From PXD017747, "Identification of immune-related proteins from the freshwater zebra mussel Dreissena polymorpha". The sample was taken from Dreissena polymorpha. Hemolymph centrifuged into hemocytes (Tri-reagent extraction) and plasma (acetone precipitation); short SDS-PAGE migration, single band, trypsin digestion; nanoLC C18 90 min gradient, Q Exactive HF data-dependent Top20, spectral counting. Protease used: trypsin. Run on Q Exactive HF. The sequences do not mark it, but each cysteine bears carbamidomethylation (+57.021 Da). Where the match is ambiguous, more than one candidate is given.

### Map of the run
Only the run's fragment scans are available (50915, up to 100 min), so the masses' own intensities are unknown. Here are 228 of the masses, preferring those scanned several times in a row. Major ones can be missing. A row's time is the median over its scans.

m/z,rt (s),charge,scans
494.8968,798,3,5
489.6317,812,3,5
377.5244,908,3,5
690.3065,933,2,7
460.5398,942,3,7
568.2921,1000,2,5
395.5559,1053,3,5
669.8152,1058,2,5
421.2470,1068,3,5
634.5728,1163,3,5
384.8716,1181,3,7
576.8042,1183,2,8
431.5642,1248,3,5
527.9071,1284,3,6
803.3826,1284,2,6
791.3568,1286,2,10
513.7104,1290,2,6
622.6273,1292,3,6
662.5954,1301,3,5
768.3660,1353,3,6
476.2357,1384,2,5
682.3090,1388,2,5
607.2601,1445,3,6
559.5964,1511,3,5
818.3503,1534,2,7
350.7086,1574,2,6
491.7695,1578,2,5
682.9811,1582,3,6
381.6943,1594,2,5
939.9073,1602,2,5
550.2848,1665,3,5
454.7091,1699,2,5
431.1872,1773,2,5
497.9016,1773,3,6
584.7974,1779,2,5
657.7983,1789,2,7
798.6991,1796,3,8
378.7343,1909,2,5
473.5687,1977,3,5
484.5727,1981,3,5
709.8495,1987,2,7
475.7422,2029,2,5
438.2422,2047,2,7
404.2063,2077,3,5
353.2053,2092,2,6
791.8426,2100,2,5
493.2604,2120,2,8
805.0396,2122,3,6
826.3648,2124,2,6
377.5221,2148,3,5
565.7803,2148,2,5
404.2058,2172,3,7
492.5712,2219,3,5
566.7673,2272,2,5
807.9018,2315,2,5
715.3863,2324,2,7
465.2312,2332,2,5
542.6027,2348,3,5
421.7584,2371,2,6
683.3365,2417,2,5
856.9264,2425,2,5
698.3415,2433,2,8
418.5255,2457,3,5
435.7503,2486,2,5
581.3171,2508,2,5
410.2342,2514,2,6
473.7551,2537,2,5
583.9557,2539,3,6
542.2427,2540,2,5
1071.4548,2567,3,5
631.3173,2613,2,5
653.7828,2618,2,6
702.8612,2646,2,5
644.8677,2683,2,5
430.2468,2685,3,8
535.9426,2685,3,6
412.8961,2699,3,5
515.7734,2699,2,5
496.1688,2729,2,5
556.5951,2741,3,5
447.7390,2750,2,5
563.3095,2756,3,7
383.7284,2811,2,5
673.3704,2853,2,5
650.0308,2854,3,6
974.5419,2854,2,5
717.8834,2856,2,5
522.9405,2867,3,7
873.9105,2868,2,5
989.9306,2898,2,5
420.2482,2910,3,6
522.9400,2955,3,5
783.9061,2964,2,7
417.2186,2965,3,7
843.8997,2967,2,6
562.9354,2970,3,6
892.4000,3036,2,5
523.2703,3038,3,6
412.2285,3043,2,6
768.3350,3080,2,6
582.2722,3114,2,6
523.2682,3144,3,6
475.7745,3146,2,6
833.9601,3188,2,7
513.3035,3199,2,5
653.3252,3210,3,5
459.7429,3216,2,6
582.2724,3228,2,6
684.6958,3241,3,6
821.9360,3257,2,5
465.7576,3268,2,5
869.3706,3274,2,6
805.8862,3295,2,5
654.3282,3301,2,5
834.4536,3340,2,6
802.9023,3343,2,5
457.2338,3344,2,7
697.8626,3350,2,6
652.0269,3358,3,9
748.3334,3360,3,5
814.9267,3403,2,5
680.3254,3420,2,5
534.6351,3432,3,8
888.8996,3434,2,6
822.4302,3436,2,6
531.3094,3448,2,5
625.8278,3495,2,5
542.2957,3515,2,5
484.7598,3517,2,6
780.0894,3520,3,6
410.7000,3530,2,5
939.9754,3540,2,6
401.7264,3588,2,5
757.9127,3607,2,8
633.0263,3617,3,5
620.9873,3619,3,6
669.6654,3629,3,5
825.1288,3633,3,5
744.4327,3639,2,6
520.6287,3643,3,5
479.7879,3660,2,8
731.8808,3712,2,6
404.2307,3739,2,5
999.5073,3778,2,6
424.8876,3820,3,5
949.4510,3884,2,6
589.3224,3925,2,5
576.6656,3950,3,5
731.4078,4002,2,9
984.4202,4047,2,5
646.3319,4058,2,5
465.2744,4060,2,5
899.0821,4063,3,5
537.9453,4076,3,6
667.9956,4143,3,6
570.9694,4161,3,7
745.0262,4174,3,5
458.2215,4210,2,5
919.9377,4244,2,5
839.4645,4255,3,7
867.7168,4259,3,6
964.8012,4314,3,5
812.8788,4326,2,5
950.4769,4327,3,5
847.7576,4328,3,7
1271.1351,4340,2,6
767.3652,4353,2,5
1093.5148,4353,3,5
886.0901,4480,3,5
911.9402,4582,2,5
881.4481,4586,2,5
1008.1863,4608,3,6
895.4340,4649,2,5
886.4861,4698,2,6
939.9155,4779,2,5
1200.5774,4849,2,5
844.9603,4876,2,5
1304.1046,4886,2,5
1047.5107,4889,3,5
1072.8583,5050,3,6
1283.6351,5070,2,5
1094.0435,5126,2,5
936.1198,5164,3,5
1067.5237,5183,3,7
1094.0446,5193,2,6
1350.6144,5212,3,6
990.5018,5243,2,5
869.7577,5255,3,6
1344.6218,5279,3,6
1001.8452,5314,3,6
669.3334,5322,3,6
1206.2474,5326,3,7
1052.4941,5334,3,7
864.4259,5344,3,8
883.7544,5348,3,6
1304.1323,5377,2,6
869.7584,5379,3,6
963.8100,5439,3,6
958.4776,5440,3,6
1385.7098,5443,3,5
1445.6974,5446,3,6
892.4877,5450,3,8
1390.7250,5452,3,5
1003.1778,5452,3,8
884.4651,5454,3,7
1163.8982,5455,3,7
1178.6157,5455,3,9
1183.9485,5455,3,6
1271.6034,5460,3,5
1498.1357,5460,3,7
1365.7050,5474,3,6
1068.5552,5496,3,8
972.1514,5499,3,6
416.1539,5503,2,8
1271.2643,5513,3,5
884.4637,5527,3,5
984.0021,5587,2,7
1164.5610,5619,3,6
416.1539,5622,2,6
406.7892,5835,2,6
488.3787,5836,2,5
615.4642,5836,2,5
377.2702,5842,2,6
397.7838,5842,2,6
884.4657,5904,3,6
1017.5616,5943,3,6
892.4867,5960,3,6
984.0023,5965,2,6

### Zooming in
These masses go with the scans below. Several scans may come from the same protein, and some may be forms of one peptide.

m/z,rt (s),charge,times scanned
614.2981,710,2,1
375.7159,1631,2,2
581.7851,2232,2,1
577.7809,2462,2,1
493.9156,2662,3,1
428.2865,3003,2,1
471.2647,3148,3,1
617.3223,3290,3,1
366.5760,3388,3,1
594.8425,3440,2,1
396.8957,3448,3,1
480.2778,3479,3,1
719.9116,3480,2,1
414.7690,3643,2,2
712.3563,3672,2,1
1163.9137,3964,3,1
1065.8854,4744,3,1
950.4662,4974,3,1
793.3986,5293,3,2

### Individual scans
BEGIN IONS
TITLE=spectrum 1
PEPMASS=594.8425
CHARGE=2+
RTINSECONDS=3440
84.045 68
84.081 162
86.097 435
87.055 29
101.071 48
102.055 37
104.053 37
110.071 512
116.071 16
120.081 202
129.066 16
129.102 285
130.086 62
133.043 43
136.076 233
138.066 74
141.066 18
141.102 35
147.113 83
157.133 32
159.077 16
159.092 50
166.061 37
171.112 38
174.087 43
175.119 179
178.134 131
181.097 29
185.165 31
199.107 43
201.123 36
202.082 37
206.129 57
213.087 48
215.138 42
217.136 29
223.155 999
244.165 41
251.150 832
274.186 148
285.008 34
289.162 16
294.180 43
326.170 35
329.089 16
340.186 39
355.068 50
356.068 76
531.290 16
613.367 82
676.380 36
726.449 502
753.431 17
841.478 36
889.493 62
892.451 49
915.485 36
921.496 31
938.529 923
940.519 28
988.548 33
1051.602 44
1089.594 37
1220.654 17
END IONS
Peak labels: y1 +R at 175.119, y2 +V at 274.186, y5 +PLE at 613.367, y6 +L at 726.449, y7 +D at 841.478, y8 +P at 938.529, y9 +L at 1051.602, b2 +HL at 251.150, b8 at 915.485, y8-NH3 at 921.496, a2 at 223.155, int. PD at 213.087, int. LPD at 326.170, int. PLE at 340.186, immonium E-H2O at 84.045, immonium L/I at 86.097, immonium E at 102.055, immonium H at 110.071
Putative peptide: HLPDLPLEVR
Chance of being right: 99%
Protein: DUF885 domain-containing protein (DPMN_139419, A0A9D4G8J4)

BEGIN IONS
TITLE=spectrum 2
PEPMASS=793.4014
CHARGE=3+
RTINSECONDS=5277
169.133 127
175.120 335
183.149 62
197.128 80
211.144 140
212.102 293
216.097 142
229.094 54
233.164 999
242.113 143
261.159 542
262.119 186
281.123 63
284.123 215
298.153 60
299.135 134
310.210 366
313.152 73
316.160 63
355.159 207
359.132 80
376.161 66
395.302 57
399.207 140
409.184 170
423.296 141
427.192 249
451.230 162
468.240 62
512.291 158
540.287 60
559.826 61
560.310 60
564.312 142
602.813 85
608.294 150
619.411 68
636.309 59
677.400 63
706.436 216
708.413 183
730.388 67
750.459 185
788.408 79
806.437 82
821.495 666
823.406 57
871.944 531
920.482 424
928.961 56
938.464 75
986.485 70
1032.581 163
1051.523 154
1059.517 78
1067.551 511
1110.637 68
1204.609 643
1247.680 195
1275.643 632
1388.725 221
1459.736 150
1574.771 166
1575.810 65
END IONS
Peak labels: y1 +R at 175.120, y3 +FE at 451.230, y4 +I at 564.312, y5 +I at 677.400, y6 +E at 806.437, y7 +N at 920.482, y8 +F at 1067.551, y9 +H at 1204.609, y9++ at 602.813, y10 +A at 1275.643, y11 +L at 1388.725, y12++ +A at 730.388, y13 +D at 1574.771, y14++ +A at 823.406, y15++ +P at 871.944, y16++ +N at 928.961, y18++ +FN at 1059.517, b2 +FL at 261.159, b5 +FNN at 636.309, a2 at 233.164, int. NP at 212.102, int. NN at 229.094, int. FN at 262.119, int. PAD at 284.123, int. PADA at 355.159, int. FNN at 376.161
Putative peptide: FLFNNPADALAHFNEIIFER
Chance of being right: 99%
Protein: DUF885 domain-containing protein (DPMN_139419, A0A9D4G8J4)

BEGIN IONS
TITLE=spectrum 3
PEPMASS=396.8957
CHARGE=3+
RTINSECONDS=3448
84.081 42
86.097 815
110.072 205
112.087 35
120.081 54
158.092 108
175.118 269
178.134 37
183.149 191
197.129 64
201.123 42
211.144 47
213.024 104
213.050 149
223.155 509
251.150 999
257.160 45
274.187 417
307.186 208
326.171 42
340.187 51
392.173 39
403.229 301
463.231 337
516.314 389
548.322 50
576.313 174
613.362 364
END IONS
The same neutral mass as scan 1, in a different charge state and at about the same time. Shared peaks include that scan's b2, y1, y2 and y5.
Peak labels: y1 +R at 175.118, y2 +V at 274.187, y3 +E at 403.229, y4 +L at 516.314, y5 +P at 613.362, y5++ at 307.186, b2 +HL at 251.150, b4 +PD at 463.231, b5 +L at 576.313, y1-NH3 at 158.092, y2-NH3 at 257.160, a2 at 223.155, a5 at 548.322, int. LP-CO at 183.149, int. LP at 211.144, int. LPD at 326.171, int. PLE at 340.187, immonium L/I at 86.097, immonium H at 110.072, immonium R-NH3 at 112.087
Putative peptide: HLPDLPLEVR
Chance of being right: 99%
Protein: DUF885 domain-containing protein (DPMN_139419, A0A9D4G8J4)

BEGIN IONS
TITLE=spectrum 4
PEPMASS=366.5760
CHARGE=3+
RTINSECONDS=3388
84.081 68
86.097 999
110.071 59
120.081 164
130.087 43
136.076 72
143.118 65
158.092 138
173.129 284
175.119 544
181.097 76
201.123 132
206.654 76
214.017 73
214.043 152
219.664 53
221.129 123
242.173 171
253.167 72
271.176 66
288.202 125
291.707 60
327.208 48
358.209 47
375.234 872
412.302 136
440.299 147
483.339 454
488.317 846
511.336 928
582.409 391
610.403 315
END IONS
Peak labels: y1 +R at 175.119, y2 +L at 288.202, y3 +S at 375.234, y4 +L at 488.317, b4 at 440.299, b5 +A at 511.336, b6 +V at 610.403, y1-NH3 at 158.092, y2-NH3 at 271.176, y3-NH3 at 358.209, b2-NH3 at 253.167, a4 at 412.302, a5 at 483.339, a6 at 582.409, int. LS-CO at 173.129, int. LS at 201.123, immonium L/I at 86.097
Putative peptide: LRGLAVLSLR
Chance of being right: 99%
Protein: DUF885 domain-containing protein (DPMN_139419, A0A9D4G8J4)

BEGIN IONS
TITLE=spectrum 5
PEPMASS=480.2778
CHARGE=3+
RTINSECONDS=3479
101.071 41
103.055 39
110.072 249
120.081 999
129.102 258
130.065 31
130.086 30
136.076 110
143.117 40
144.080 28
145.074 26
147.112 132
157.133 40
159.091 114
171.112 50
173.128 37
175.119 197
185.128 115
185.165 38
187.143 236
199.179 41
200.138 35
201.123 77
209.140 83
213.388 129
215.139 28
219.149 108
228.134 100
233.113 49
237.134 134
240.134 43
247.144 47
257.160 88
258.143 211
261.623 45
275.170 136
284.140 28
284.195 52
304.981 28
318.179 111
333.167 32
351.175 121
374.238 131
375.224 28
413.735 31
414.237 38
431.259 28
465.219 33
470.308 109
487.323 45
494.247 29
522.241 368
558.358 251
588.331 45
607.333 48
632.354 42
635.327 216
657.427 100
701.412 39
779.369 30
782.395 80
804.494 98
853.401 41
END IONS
Peak labels: y1 +K at 147.112, y2 +Q at 275.170, y3 +V at 374.238, y4 +L at 487.323, y5 +A at 558.358, y6 +V at 657.427, y7 +F at 804.494, b2 +HV at 237.134, b3 +N at 351.175, b4 +N at 465.219, b4++ at 233.113, b5 +G at 522.241, b5++ at 261.623, b6 +L at 635.327, b7 +F at 782.395, y1-H2O at 129.102, y1-NH3 at 130.086, y2-H2O at 257.160, y2-NH3 at 258.143, b3-H2O at 333.167, a2 at 209.140, a5 at 494.247, a6 at 607.333, int. GL-CO at 143.117, int. AL-CO at 157.133, int. GL at 171.112, int. AL at 185.128, int. VQ-CO at 200.138, int. FV-CO at 219.149, int. VQ at 228.134, int. FV at 247.144, int. VAL at 284.195, int. GLF at 318.179, immonium Q at 101.071, immonium H at 110.072, immonium F at 120.081
Putative peptide: HVNNGLFVALVQK
Chance of being right: 99%
Protein: PDZ domain-containing protein (DPMN_083918, A0A9D3Y9V6)

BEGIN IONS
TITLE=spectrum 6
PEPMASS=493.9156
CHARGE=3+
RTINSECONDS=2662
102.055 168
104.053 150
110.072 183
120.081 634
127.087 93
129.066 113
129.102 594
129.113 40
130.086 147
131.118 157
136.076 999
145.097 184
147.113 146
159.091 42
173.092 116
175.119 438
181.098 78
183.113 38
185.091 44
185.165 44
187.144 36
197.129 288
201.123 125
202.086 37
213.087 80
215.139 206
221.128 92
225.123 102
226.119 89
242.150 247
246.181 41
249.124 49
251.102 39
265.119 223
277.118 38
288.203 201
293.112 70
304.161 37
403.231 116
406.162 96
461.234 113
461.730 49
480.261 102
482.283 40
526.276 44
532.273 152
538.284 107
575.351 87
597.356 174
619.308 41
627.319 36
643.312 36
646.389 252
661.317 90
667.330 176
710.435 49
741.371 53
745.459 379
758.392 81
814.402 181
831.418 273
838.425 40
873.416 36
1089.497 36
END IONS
Peak labels: y1 +R at 175.119, y2 +E at 304.161, y3 +V at 403.231, y4 +E at 532.273, y5 +E at 661.317, y7 +GL at 831.418, y8++ +K at 480.261, y10++ +YD at 619.308, y5-H2O at 643.312, y7-NH3 at 814.402, y11-NH3++ at 667.330, b2-H2O at 225.123, a1 at 102.055, a2 at 215.139, immonium R at 129.113, immonium Y at 136.076
Putative peptide: EIYDKGLEEVER
Chance of being right: 99%
Protein: DUF885 domain-containing protein (DPMN_139419, A0A9D4G8J4)

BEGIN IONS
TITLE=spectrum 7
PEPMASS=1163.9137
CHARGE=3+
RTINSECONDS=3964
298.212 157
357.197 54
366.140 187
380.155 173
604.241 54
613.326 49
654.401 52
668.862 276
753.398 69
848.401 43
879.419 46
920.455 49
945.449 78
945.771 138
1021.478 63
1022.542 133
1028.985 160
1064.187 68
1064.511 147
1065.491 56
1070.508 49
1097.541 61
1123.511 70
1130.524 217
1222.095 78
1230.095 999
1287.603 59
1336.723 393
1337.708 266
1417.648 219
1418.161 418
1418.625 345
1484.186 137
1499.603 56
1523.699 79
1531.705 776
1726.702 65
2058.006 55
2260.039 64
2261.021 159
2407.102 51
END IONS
Peak labels: y9 at 1022.542, y12 +GTR at 1336.723, y12++ at 668.862, y17++ at 920.455, y24++ at 1230.095, y25++ +D at 1287.603, y27++ +PY at 1417.648, y29++ +PM at 1531.705, b3 +VVV at 298.212, b6 +KPM at 654.401, int. KPM at 357.197, int. PMPYD at 604.241, y27++ iso1 at 1418.161
Putative peptide: VVVKPMPYDGPGGTYSFGSPDGTRPGVFYANVR at M+2
Chance of being right: 90%
Protein: DUF885 domain-containing protein (DPMN_139419, A0A9D4G8J4)

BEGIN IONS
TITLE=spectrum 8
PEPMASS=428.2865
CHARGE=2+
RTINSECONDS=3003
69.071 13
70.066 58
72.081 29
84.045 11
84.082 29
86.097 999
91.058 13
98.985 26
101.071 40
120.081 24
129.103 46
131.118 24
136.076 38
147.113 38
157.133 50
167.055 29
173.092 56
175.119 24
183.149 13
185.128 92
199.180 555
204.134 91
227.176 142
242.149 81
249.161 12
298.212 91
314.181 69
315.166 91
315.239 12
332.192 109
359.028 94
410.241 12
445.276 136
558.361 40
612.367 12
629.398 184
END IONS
Peak labels: y1 +K at 147.113, y2 +G at 204.134, y3 +Q at 332.192, y4 +I at 445.276, y5 +I at 558.361, y6 +A at 629.398, b2 +LI at 227.176, b3 +A at 298.212, y1-H2O at 129.103, y3-H2O at 314.181, y3-NH3 at 315.166, y6-NH3 at 612.367, a2 at 199.180, int. IA-CO at 157.133, int. IA at 185.128, int. IQ at 242.149, immonium Q-NH3 at 84.045, immonium K-NH3 at 84.082, immonium L/I at 86.097, immonium Q at 101.071
Putative peptide: LIAIIQGK
Chance of being right: 99%
Protein: Profilin (DPMN_127941, A0A9D4H676)

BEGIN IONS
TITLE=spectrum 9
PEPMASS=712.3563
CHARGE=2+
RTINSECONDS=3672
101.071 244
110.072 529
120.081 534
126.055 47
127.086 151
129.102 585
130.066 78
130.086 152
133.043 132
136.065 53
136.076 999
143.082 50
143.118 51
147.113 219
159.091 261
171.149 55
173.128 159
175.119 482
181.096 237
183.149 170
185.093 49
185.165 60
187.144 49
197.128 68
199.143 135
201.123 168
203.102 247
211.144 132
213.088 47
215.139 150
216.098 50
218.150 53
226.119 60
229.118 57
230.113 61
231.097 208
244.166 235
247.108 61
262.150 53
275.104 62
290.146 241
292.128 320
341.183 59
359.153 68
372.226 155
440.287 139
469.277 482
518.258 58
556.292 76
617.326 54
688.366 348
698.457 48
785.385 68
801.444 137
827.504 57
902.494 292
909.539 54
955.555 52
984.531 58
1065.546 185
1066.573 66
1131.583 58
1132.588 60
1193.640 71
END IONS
Peak labels: y1 +R at 175.119, y2 +D at 290.146, y4 +LD at 518.258, y5 +V at 617.326, y6 +A at 688.366, y7 +I at 801.444, y8 +T at 902.494, y9 +Y at 1065.546, b2 +TE at 231.097, b3 +Q at 359.153, b2-H2O at 213.088, a2 at 203.102, immonium Q at 101.071, immonium Y at 136.076
Putative peptide: TEQYTIAVLDDR
Chance of being right: 99%
Protein: DUF885 domain-containing protein (DPMN_139419, A0A9D4G8J4)

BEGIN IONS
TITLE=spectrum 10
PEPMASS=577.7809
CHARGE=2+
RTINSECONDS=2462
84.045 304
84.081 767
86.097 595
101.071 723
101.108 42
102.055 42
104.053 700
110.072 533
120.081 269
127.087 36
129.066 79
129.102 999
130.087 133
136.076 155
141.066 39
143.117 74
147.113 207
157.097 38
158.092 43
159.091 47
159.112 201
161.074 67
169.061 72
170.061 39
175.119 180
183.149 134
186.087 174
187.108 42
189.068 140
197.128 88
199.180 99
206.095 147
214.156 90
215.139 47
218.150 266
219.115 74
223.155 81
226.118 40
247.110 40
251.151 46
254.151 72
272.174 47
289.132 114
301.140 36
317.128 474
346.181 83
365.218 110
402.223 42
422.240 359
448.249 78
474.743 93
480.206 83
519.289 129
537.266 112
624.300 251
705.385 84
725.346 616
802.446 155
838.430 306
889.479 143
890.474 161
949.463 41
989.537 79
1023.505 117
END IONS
Peak labels: y1 +K at 147.113, y2 +A at 218.150, y3 +F at 365.218, y4 +G at 422.240, y5 +D at 537.266, y6 +S at 624.300, y7 +T at 725.346, y8 +I at 838.430, y10 +GQ at 1023.505, b2 +MG at 189.068, b3 +Q at 317.128, y1-H2O at 129.102, y1-NH3 at 130.087, y9-NH3 at 949.463, y9-H2O++ at 474.743, a2 at 161.074, a3 at 289.132, int. GQ-CO at 158.092, int. GQ at 186.087, int. IT-H2O at 197.128, int. IT at 215.139, int. FA at 219.115, immonium Q-NH3 at 84.045, immonium K-NH3 at 84.081, immonium L/I at 86.097, immonium Q at 101.071, immonium K at 101.108, immonium M at 104.053, immonium F at 120.081
Putative peptide: MGQITSDGFAK
Chance of being right: 99%
Protein: Uncharacterized protein (DPMN_080155, A0A9D4BRQ3)
Probably co-isolated: KWLADKVSPSVASSVR [z=3] - y1 at 175.119, y4 at 448.249, y5 at 519.289, y7 at 705.385, y8 at 802.446, y9 at 889.479

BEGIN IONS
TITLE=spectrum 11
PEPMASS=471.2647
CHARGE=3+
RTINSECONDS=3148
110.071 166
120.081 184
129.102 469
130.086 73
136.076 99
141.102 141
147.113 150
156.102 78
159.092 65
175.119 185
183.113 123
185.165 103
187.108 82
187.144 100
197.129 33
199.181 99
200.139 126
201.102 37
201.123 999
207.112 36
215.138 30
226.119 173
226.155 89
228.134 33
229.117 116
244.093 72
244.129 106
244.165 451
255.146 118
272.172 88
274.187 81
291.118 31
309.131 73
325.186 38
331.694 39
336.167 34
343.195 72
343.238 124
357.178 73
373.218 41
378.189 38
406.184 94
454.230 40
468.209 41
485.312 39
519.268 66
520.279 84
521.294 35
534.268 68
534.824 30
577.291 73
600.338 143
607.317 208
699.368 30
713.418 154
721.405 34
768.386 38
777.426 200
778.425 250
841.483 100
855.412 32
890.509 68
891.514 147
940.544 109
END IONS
Peak labels: y1 +K at 147.113, y2 +P at 244.165, y4 +QL at 485.312, y5 +D at 600.338, y6 +I at 713.418, y7 +Q at 841.483, y8 +V at 940.544, y9++ +K at 534.824, b2 +DL at 229.117, b6 at 699.368, y1-H2O at 129.102, y1-NH3 at 130.086, y2-H2O at 226.155, b4-H2O at 454.230, b9-H2O++ at 519.268, a2 at 201.123, int. DKV at 343.195, int. QID at 357.178
Putative peptide: DLDKVQIDQLPK
Chance of being right: 99%
Protein: DUF885 domain-containing protein (DPMN_139419, A0A9D4G8J4)
Probably co-isolated: LPNGHLGISFTPR [z=3] - y1 at 175.119, y2 at 272.172, b3 at 325.186, y3 at 373.218, y5 at 607.317, y7 at 777.426, y8 at 890.509

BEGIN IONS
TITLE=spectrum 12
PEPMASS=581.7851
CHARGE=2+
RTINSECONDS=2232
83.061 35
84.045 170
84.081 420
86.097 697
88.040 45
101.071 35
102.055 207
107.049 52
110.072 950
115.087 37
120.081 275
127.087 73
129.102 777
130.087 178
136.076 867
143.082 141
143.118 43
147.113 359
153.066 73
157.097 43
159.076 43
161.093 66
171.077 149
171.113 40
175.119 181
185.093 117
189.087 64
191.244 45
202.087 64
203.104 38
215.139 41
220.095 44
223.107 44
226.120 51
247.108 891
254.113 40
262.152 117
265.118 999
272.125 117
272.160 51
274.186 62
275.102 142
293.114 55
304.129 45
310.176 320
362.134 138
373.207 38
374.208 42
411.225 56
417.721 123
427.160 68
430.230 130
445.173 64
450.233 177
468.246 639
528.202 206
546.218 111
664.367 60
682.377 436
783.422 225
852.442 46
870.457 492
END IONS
Peak labels: y1 +K at 147.113, y2 +Y at 310.176, y3 +T at 411.225, y4 +G at 468.246, y6 +TI at 682.377, y7 +T at 783.422, y8 +S at 870.457, b2 +EY at 293.114, y1-H2O at 129.102, y1-NH3 at 130.087, y4-H2O at 450.233, y6-H2O at 664.367, y8-H2O at 852.442, b2-H2O at 275.102, b3-H2O at 362.134, a1 at 102.055, a2 at 265.118, int. IG-CO at 143.118, int. GT at 159.076, int. ST-CO at 161.093, int. ST-H2O at 171.077, int. IG at 171.113, int. TT-H2O at 185.093, int. ST at 189.087, int. TT at 203.104, int. TI at 215.139, int. TIG at 272.160, int. TTIG at 373.207, immonium E-H2O at 84.045, immonium K-NH3 at 84.081, immonium L/I at 86.097, immonium Y at 136.076
Putative peptide: EYSTTIGTYK
Chance of being right: 99%
Protein: DUF885 domain-containing protein (DPMN_139419, A0A9D4G8J4)

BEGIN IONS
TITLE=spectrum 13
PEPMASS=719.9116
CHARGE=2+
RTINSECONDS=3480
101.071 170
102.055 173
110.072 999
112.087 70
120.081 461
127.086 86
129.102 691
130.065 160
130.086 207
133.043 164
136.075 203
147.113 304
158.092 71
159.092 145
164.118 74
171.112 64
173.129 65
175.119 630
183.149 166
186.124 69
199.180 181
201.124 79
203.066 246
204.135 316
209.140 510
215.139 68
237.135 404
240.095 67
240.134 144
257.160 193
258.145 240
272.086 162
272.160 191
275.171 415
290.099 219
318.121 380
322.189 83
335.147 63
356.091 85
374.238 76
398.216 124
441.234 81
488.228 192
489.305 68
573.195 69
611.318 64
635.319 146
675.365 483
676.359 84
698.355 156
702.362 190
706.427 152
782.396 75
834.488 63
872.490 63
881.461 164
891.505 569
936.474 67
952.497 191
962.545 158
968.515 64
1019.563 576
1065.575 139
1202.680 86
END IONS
Same neutral mass as scan 5, at another charge and at about the same time. Shared peaks include that scan's b2, b6, b7, y1, y2 and y3.
Peak labels: y1 +K at 147.113, y2 +Q at 275.171, y3 +V at 374.238, y11 at 1202.680, b2 +HV at 237.135, b6 at 635.319, b7 +F at 782.396, b8 +V at 881.461, b8++ at 441.234, b9 +A at 952.497, b10 +L at 1065.575, y1-H2O at 129.102, y1-NH3 at 130.086, y2-H2O at 257.160, y2-NH3 at 258.145, a2 at 209.140, immonium Q at 101.071, immonium H at 110.072, immonium F at 120.081
Putative peptide: HVNNGLFVALVQK
Chance of being right: 99%
Protein: PDZ domain-containing protein (DPMN_083918, A0A9D3Y9V6)
Probably co-isolated: SDSMGAGQTALVFR [z=2] - y1 at 175.119, b2 at 203.066, b3 at 290.099, y2 at 322.189, y6 at 706.427, y8 at 891.505, y9 at 962.545, y10 at 1019.563

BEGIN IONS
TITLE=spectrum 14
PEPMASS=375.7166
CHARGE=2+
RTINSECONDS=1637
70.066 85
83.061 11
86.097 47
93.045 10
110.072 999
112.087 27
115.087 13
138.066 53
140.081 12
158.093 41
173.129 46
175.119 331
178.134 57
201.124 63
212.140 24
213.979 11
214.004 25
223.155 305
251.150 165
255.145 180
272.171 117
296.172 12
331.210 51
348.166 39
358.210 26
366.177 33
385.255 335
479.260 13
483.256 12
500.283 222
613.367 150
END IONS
Peak labels: y3 +NPK at 358.210, y5 +AA at 500.283, y6 +I at 613.367, b2 +HI at 251.150, y5-NH3 at 483.256, a2 at 223.155, immonium P at 70.066, immonium L/I at 86.097, immonium H at 110.072
Putative peptide: HIAANPK
Chance of being right: 80%
Protein: Uncharacterized protein (DPMN_023379, A0A9D4LM88), if the peptide is right

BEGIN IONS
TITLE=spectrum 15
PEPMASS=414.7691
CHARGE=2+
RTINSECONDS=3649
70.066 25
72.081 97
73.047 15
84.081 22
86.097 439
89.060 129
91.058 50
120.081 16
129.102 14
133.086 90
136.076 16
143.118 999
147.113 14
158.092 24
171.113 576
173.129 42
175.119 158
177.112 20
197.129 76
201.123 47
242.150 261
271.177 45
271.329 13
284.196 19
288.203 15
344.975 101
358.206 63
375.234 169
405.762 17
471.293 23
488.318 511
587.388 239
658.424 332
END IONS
Against scan 4, this peptide measures about 269.18 Da lighter. Recurring here: scan 4's y1, y2, y3 and y4. Shifted by that mass: that scan's b4 to 171.113 (b2 here), b5 to 242.150 (b3 here).
Peak labels: y1 +R at 175.119, y2 +L at 288.203, y3 +S at 375.234, y4 +L at 488.318, y5 +V at 587.388, y6 +A at 658.424, b2 +GL at 171.113, b3 +A at 242.150, y1-NH3 at 158.092, y2-NH3 at 271.177, y3-NH3 at 358.206, y4-NH3 at 471.293, a2 at 143.118, precursor-H2O++ at 405.762, int. LS-CO at 173.129, int. LS at 201.123, int. LAV at 284.196, immonium V at 72.081, immonium L/I at 86.097
Putative peptide: GLAVLSLR
Chance of being right: 99%
Protein: DUF885 domain-containing protein (DPMN_139419, A0A9D4G8J4)

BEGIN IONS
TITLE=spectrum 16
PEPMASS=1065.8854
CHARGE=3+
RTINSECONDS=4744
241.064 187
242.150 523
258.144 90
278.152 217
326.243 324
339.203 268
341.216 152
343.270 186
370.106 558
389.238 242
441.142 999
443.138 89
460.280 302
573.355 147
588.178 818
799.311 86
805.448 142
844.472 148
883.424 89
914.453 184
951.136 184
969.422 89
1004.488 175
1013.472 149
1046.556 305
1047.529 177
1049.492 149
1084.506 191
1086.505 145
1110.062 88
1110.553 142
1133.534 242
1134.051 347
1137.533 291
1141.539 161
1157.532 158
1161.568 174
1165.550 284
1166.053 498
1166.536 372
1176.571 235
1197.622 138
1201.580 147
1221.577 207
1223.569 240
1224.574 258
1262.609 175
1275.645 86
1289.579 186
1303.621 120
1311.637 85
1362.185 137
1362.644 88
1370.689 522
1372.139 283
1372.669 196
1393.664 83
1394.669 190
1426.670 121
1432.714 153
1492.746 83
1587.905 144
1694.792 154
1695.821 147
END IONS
Peak labels: y3 +LEK at 389.238, y4 +A at 460.280, y5 +L at 573.355, y8 +EAA at 844.472, y10 +AM at 1046.556, y11 +D at 1161.568, y21++ at 1137.533, y22++ +K at 1201.580, y25++ +PIQ at 1370.689, b3 +IVL at 326.243, b20++ at 1110.553, b24++ at 1311.637, y2-H2O at 258.144, y25-NH3++ at 1362.185, y26-NH3++ at 1426.670, b26-H2O++ at 1394.669, int. PIQ at 339.203
Putative peptide: IVLQ(+0.98)PIQKPDRDEWGSGLDAMEAALALEK at M+1
Chance of being right: 65%
Alternative assignments: IVLQPIQKPDRDEWGSGLDAMEAALALEK at M+2 (prob. 20%)
Either deamidation, or the instrument picked a heavier isotope.
Protein: Ferritin (DPMN_005114, A0A9D4RTK9)

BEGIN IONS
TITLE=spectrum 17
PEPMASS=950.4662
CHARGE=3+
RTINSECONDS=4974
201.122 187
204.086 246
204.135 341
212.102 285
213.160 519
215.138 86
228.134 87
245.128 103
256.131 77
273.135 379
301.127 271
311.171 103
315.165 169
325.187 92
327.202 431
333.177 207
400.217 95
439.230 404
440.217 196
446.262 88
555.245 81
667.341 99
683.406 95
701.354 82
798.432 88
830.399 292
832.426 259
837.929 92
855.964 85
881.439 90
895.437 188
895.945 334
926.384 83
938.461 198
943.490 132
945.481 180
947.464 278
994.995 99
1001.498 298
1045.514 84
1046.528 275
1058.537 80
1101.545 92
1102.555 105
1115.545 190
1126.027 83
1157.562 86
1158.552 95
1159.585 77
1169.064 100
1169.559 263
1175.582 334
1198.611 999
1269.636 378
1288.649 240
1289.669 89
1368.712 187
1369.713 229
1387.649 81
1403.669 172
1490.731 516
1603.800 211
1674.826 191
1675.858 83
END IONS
Peak labels: y2 +GK at 204.135, y3 +E at 333.177, y4 +L at 446.262, y7 +KEE at 832.426, y8 +D at 947.464, y9 +V at 1046.528, y10 +E at 1175.582, y11 +I at 1288.649, y12 +D at 1403.669, y13 +S at 1490.731, y14 +I at 1603.800, y15++ +A at 837.929, y16++ +S at 881.439, y17++ +N at 938.461, y18++ +L at 994.995, y19++ +T at 1045.514, y21++ +SC at 1169.064, b2 +LV at 213.160, b3 +N at 327.202, b15 at 1674.826, y3-H2O at 315.165, y10-NH3 at 1158.552, b10-H2O at 1157.562, int. IS at 201.122, int. TL at 215.138, int. LN at 228.134, int. NW-CO at 273.135, int. NW at 301.127, y21++ iso1 at 1169.559
Putative peptide: LVNWSCTLNSAISDIEVDKEELEGK
Chance of being right: 99%
Protein: Valine--tRNA ligase (DPMN_092184, A0A9D4R1F4)

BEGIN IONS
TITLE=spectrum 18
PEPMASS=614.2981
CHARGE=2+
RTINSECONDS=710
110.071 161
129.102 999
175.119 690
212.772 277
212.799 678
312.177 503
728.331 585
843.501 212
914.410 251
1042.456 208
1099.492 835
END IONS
Peak labels: y1 +R at 175.119, y2 +H at 312.177, y6 at 728.331, y7 +W at 914.410, y10 +GGA at 1099.492, immonium H at 110.071
Putative peptide: KGGAWGTEEHR
Chance of being right: 99%
Protein: Galectin (DPMN_087445, A0A9D4KU84)

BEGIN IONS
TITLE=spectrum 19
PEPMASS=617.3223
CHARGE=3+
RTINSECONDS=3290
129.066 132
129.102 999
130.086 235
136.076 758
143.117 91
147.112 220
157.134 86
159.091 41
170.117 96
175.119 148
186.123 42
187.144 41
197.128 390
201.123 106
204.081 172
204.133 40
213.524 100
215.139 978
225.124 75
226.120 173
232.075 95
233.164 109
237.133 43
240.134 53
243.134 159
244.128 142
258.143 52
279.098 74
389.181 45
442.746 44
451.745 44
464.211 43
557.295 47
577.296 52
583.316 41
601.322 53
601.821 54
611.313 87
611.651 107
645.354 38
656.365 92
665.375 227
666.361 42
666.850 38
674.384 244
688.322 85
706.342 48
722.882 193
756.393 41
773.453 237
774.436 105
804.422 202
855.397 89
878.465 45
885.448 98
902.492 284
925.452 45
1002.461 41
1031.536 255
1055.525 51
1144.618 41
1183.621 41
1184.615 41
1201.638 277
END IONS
Relative to scan 6, the neutral mass is about 370.22 Da heavier. Moved by the same mass: scan 6's y2 to 674.384 (y5 here), y3 to 773.453 (y6 here), y4 to 902.492 (y7 here), y5 to 1031.536 (y8 here), y7 to 1201.638 (y10 here).
Peak labels: y1 +K at 147.112, y5 at 674.384, y6 +V at 773.453, y7 +E at 902.492, y7++ at 451.745, y8 +E at 1031.536, y9 +L at 1144.618, y10 +G at 1201.638, y10++ at 601.322, y11++ +K at 665.375, y12++ +D at 722.882, y13++ +Y at 804.422, b2 +EI at 243.134, b6 at 706.342, y1-H2O at 129.102, y1-NH3 at 130.086, y2-H2O at 258.143, y5-H2O at 656.365, y7-H2O++ at 442.746, y10-H2O at 1183.621, y10-NH3 at 1184.615, b2-H2O at 225.124, b6-H2O at 688.322, a2 at 215.139, precursor-H2O+++ at 611.313, precursor-NH3+++ at 611.651, int. KG at 186.123, int. DK at 244.128, int. YD at 279.098, int. YDKG at 464.211, immonium Y at 136.076, y10++ iso1 at 601.821
Putative peptide: EIYDKGLEEVERIEK
Chance of being right: 99%
Protein: DUF885 domain-containing protein (DPMN_139419, A0A9D4G8J4)

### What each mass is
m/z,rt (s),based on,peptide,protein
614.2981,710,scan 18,KGGAWGTEEHR,Galectin (A0A9D4KU84)
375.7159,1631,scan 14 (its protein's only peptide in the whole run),HIAANPK (uncertain),"Uncharacterized protein (A0A9D4LM88), if the peptide is right (rests on one peptide)"
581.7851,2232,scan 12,EYSTTIGTYK,DUF885 domain-containing protein (A0A9D4G8J4)
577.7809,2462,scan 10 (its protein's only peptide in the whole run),MGQITSDGFAK,Uncharacterized protein (A0A9D4BRQ3) (rests on one peptide)
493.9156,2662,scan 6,EIYDKGLEEVER,DUF885 domain-containing protein (A0A9D4G8J4)
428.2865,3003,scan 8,LIAIIQGK,Profilin (A0A9D4H676)
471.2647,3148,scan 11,DLDKVQIDQLPK,DUF885 domain-containing protein (A0A9D4G8J4)
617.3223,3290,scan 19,EIYDKGLEEVERIEK,DUF885 domain-containing protein (A0A9D4G8J4)
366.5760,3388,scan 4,LRGLAVLSLR,DUF885 domain-containing protein (A0A9D4G8J4)
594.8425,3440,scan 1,HLPDLPLEVR,DUF885 domain-containing protein (A0A9D4G8J4)
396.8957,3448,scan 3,HLPDLPLEVR,DUF885 domain-containing protein (A0A9D4G8J4)
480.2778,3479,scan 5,HVNNGLFVALVQK,PDZ domain-containing protein (A0A9D3Y9V6)
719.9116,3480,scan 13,HVNNGLFVALVQK,PDZ domain-containing protein (A0A9D3Y9V6)
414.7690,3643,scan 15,GLAVLSLR,DUF885 domain-containing protein (A0A9D4G8J4)
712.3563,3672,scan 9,TEQYTIAVLDDR,DUF885 domain-containing protein (A0A9D4G8J4)
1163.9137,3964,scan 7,VVVKPMPYDGPGGTYSFGSPDGTRPGVFYANVR at M+2,DUF885 domain-containing protein (A0A9D4G8J4)
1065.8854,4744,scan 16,IVLQ(+0.98)PIQKPDRDEWGSGLDAMEAALALEK at M+1 (uncertain),Ferritin (A0A9D4RTK9)
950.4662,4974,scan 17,LVNWSCTLNSAISDIEVDKEELEGK,Valine--tRNA ligase (A0A9D4R1F4)
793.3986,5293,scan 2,FLFNNPADALAHFNEIIFER,DUF885 domain-containing protein (A0A9D4G8J4)

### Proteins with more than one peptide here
- Scans 1, 2, 3, 4, 6, 7, 9, 11, 12, 15 and 19: 10 peptides of DUF885 domain-containing protein (DPMN_139419, A0A9D4G8J4). These scans cover residues 57-68, 78-89, 221-230, 361-393, 611-620, 849-863, 893-912 and 923-932 of its 1042 residues.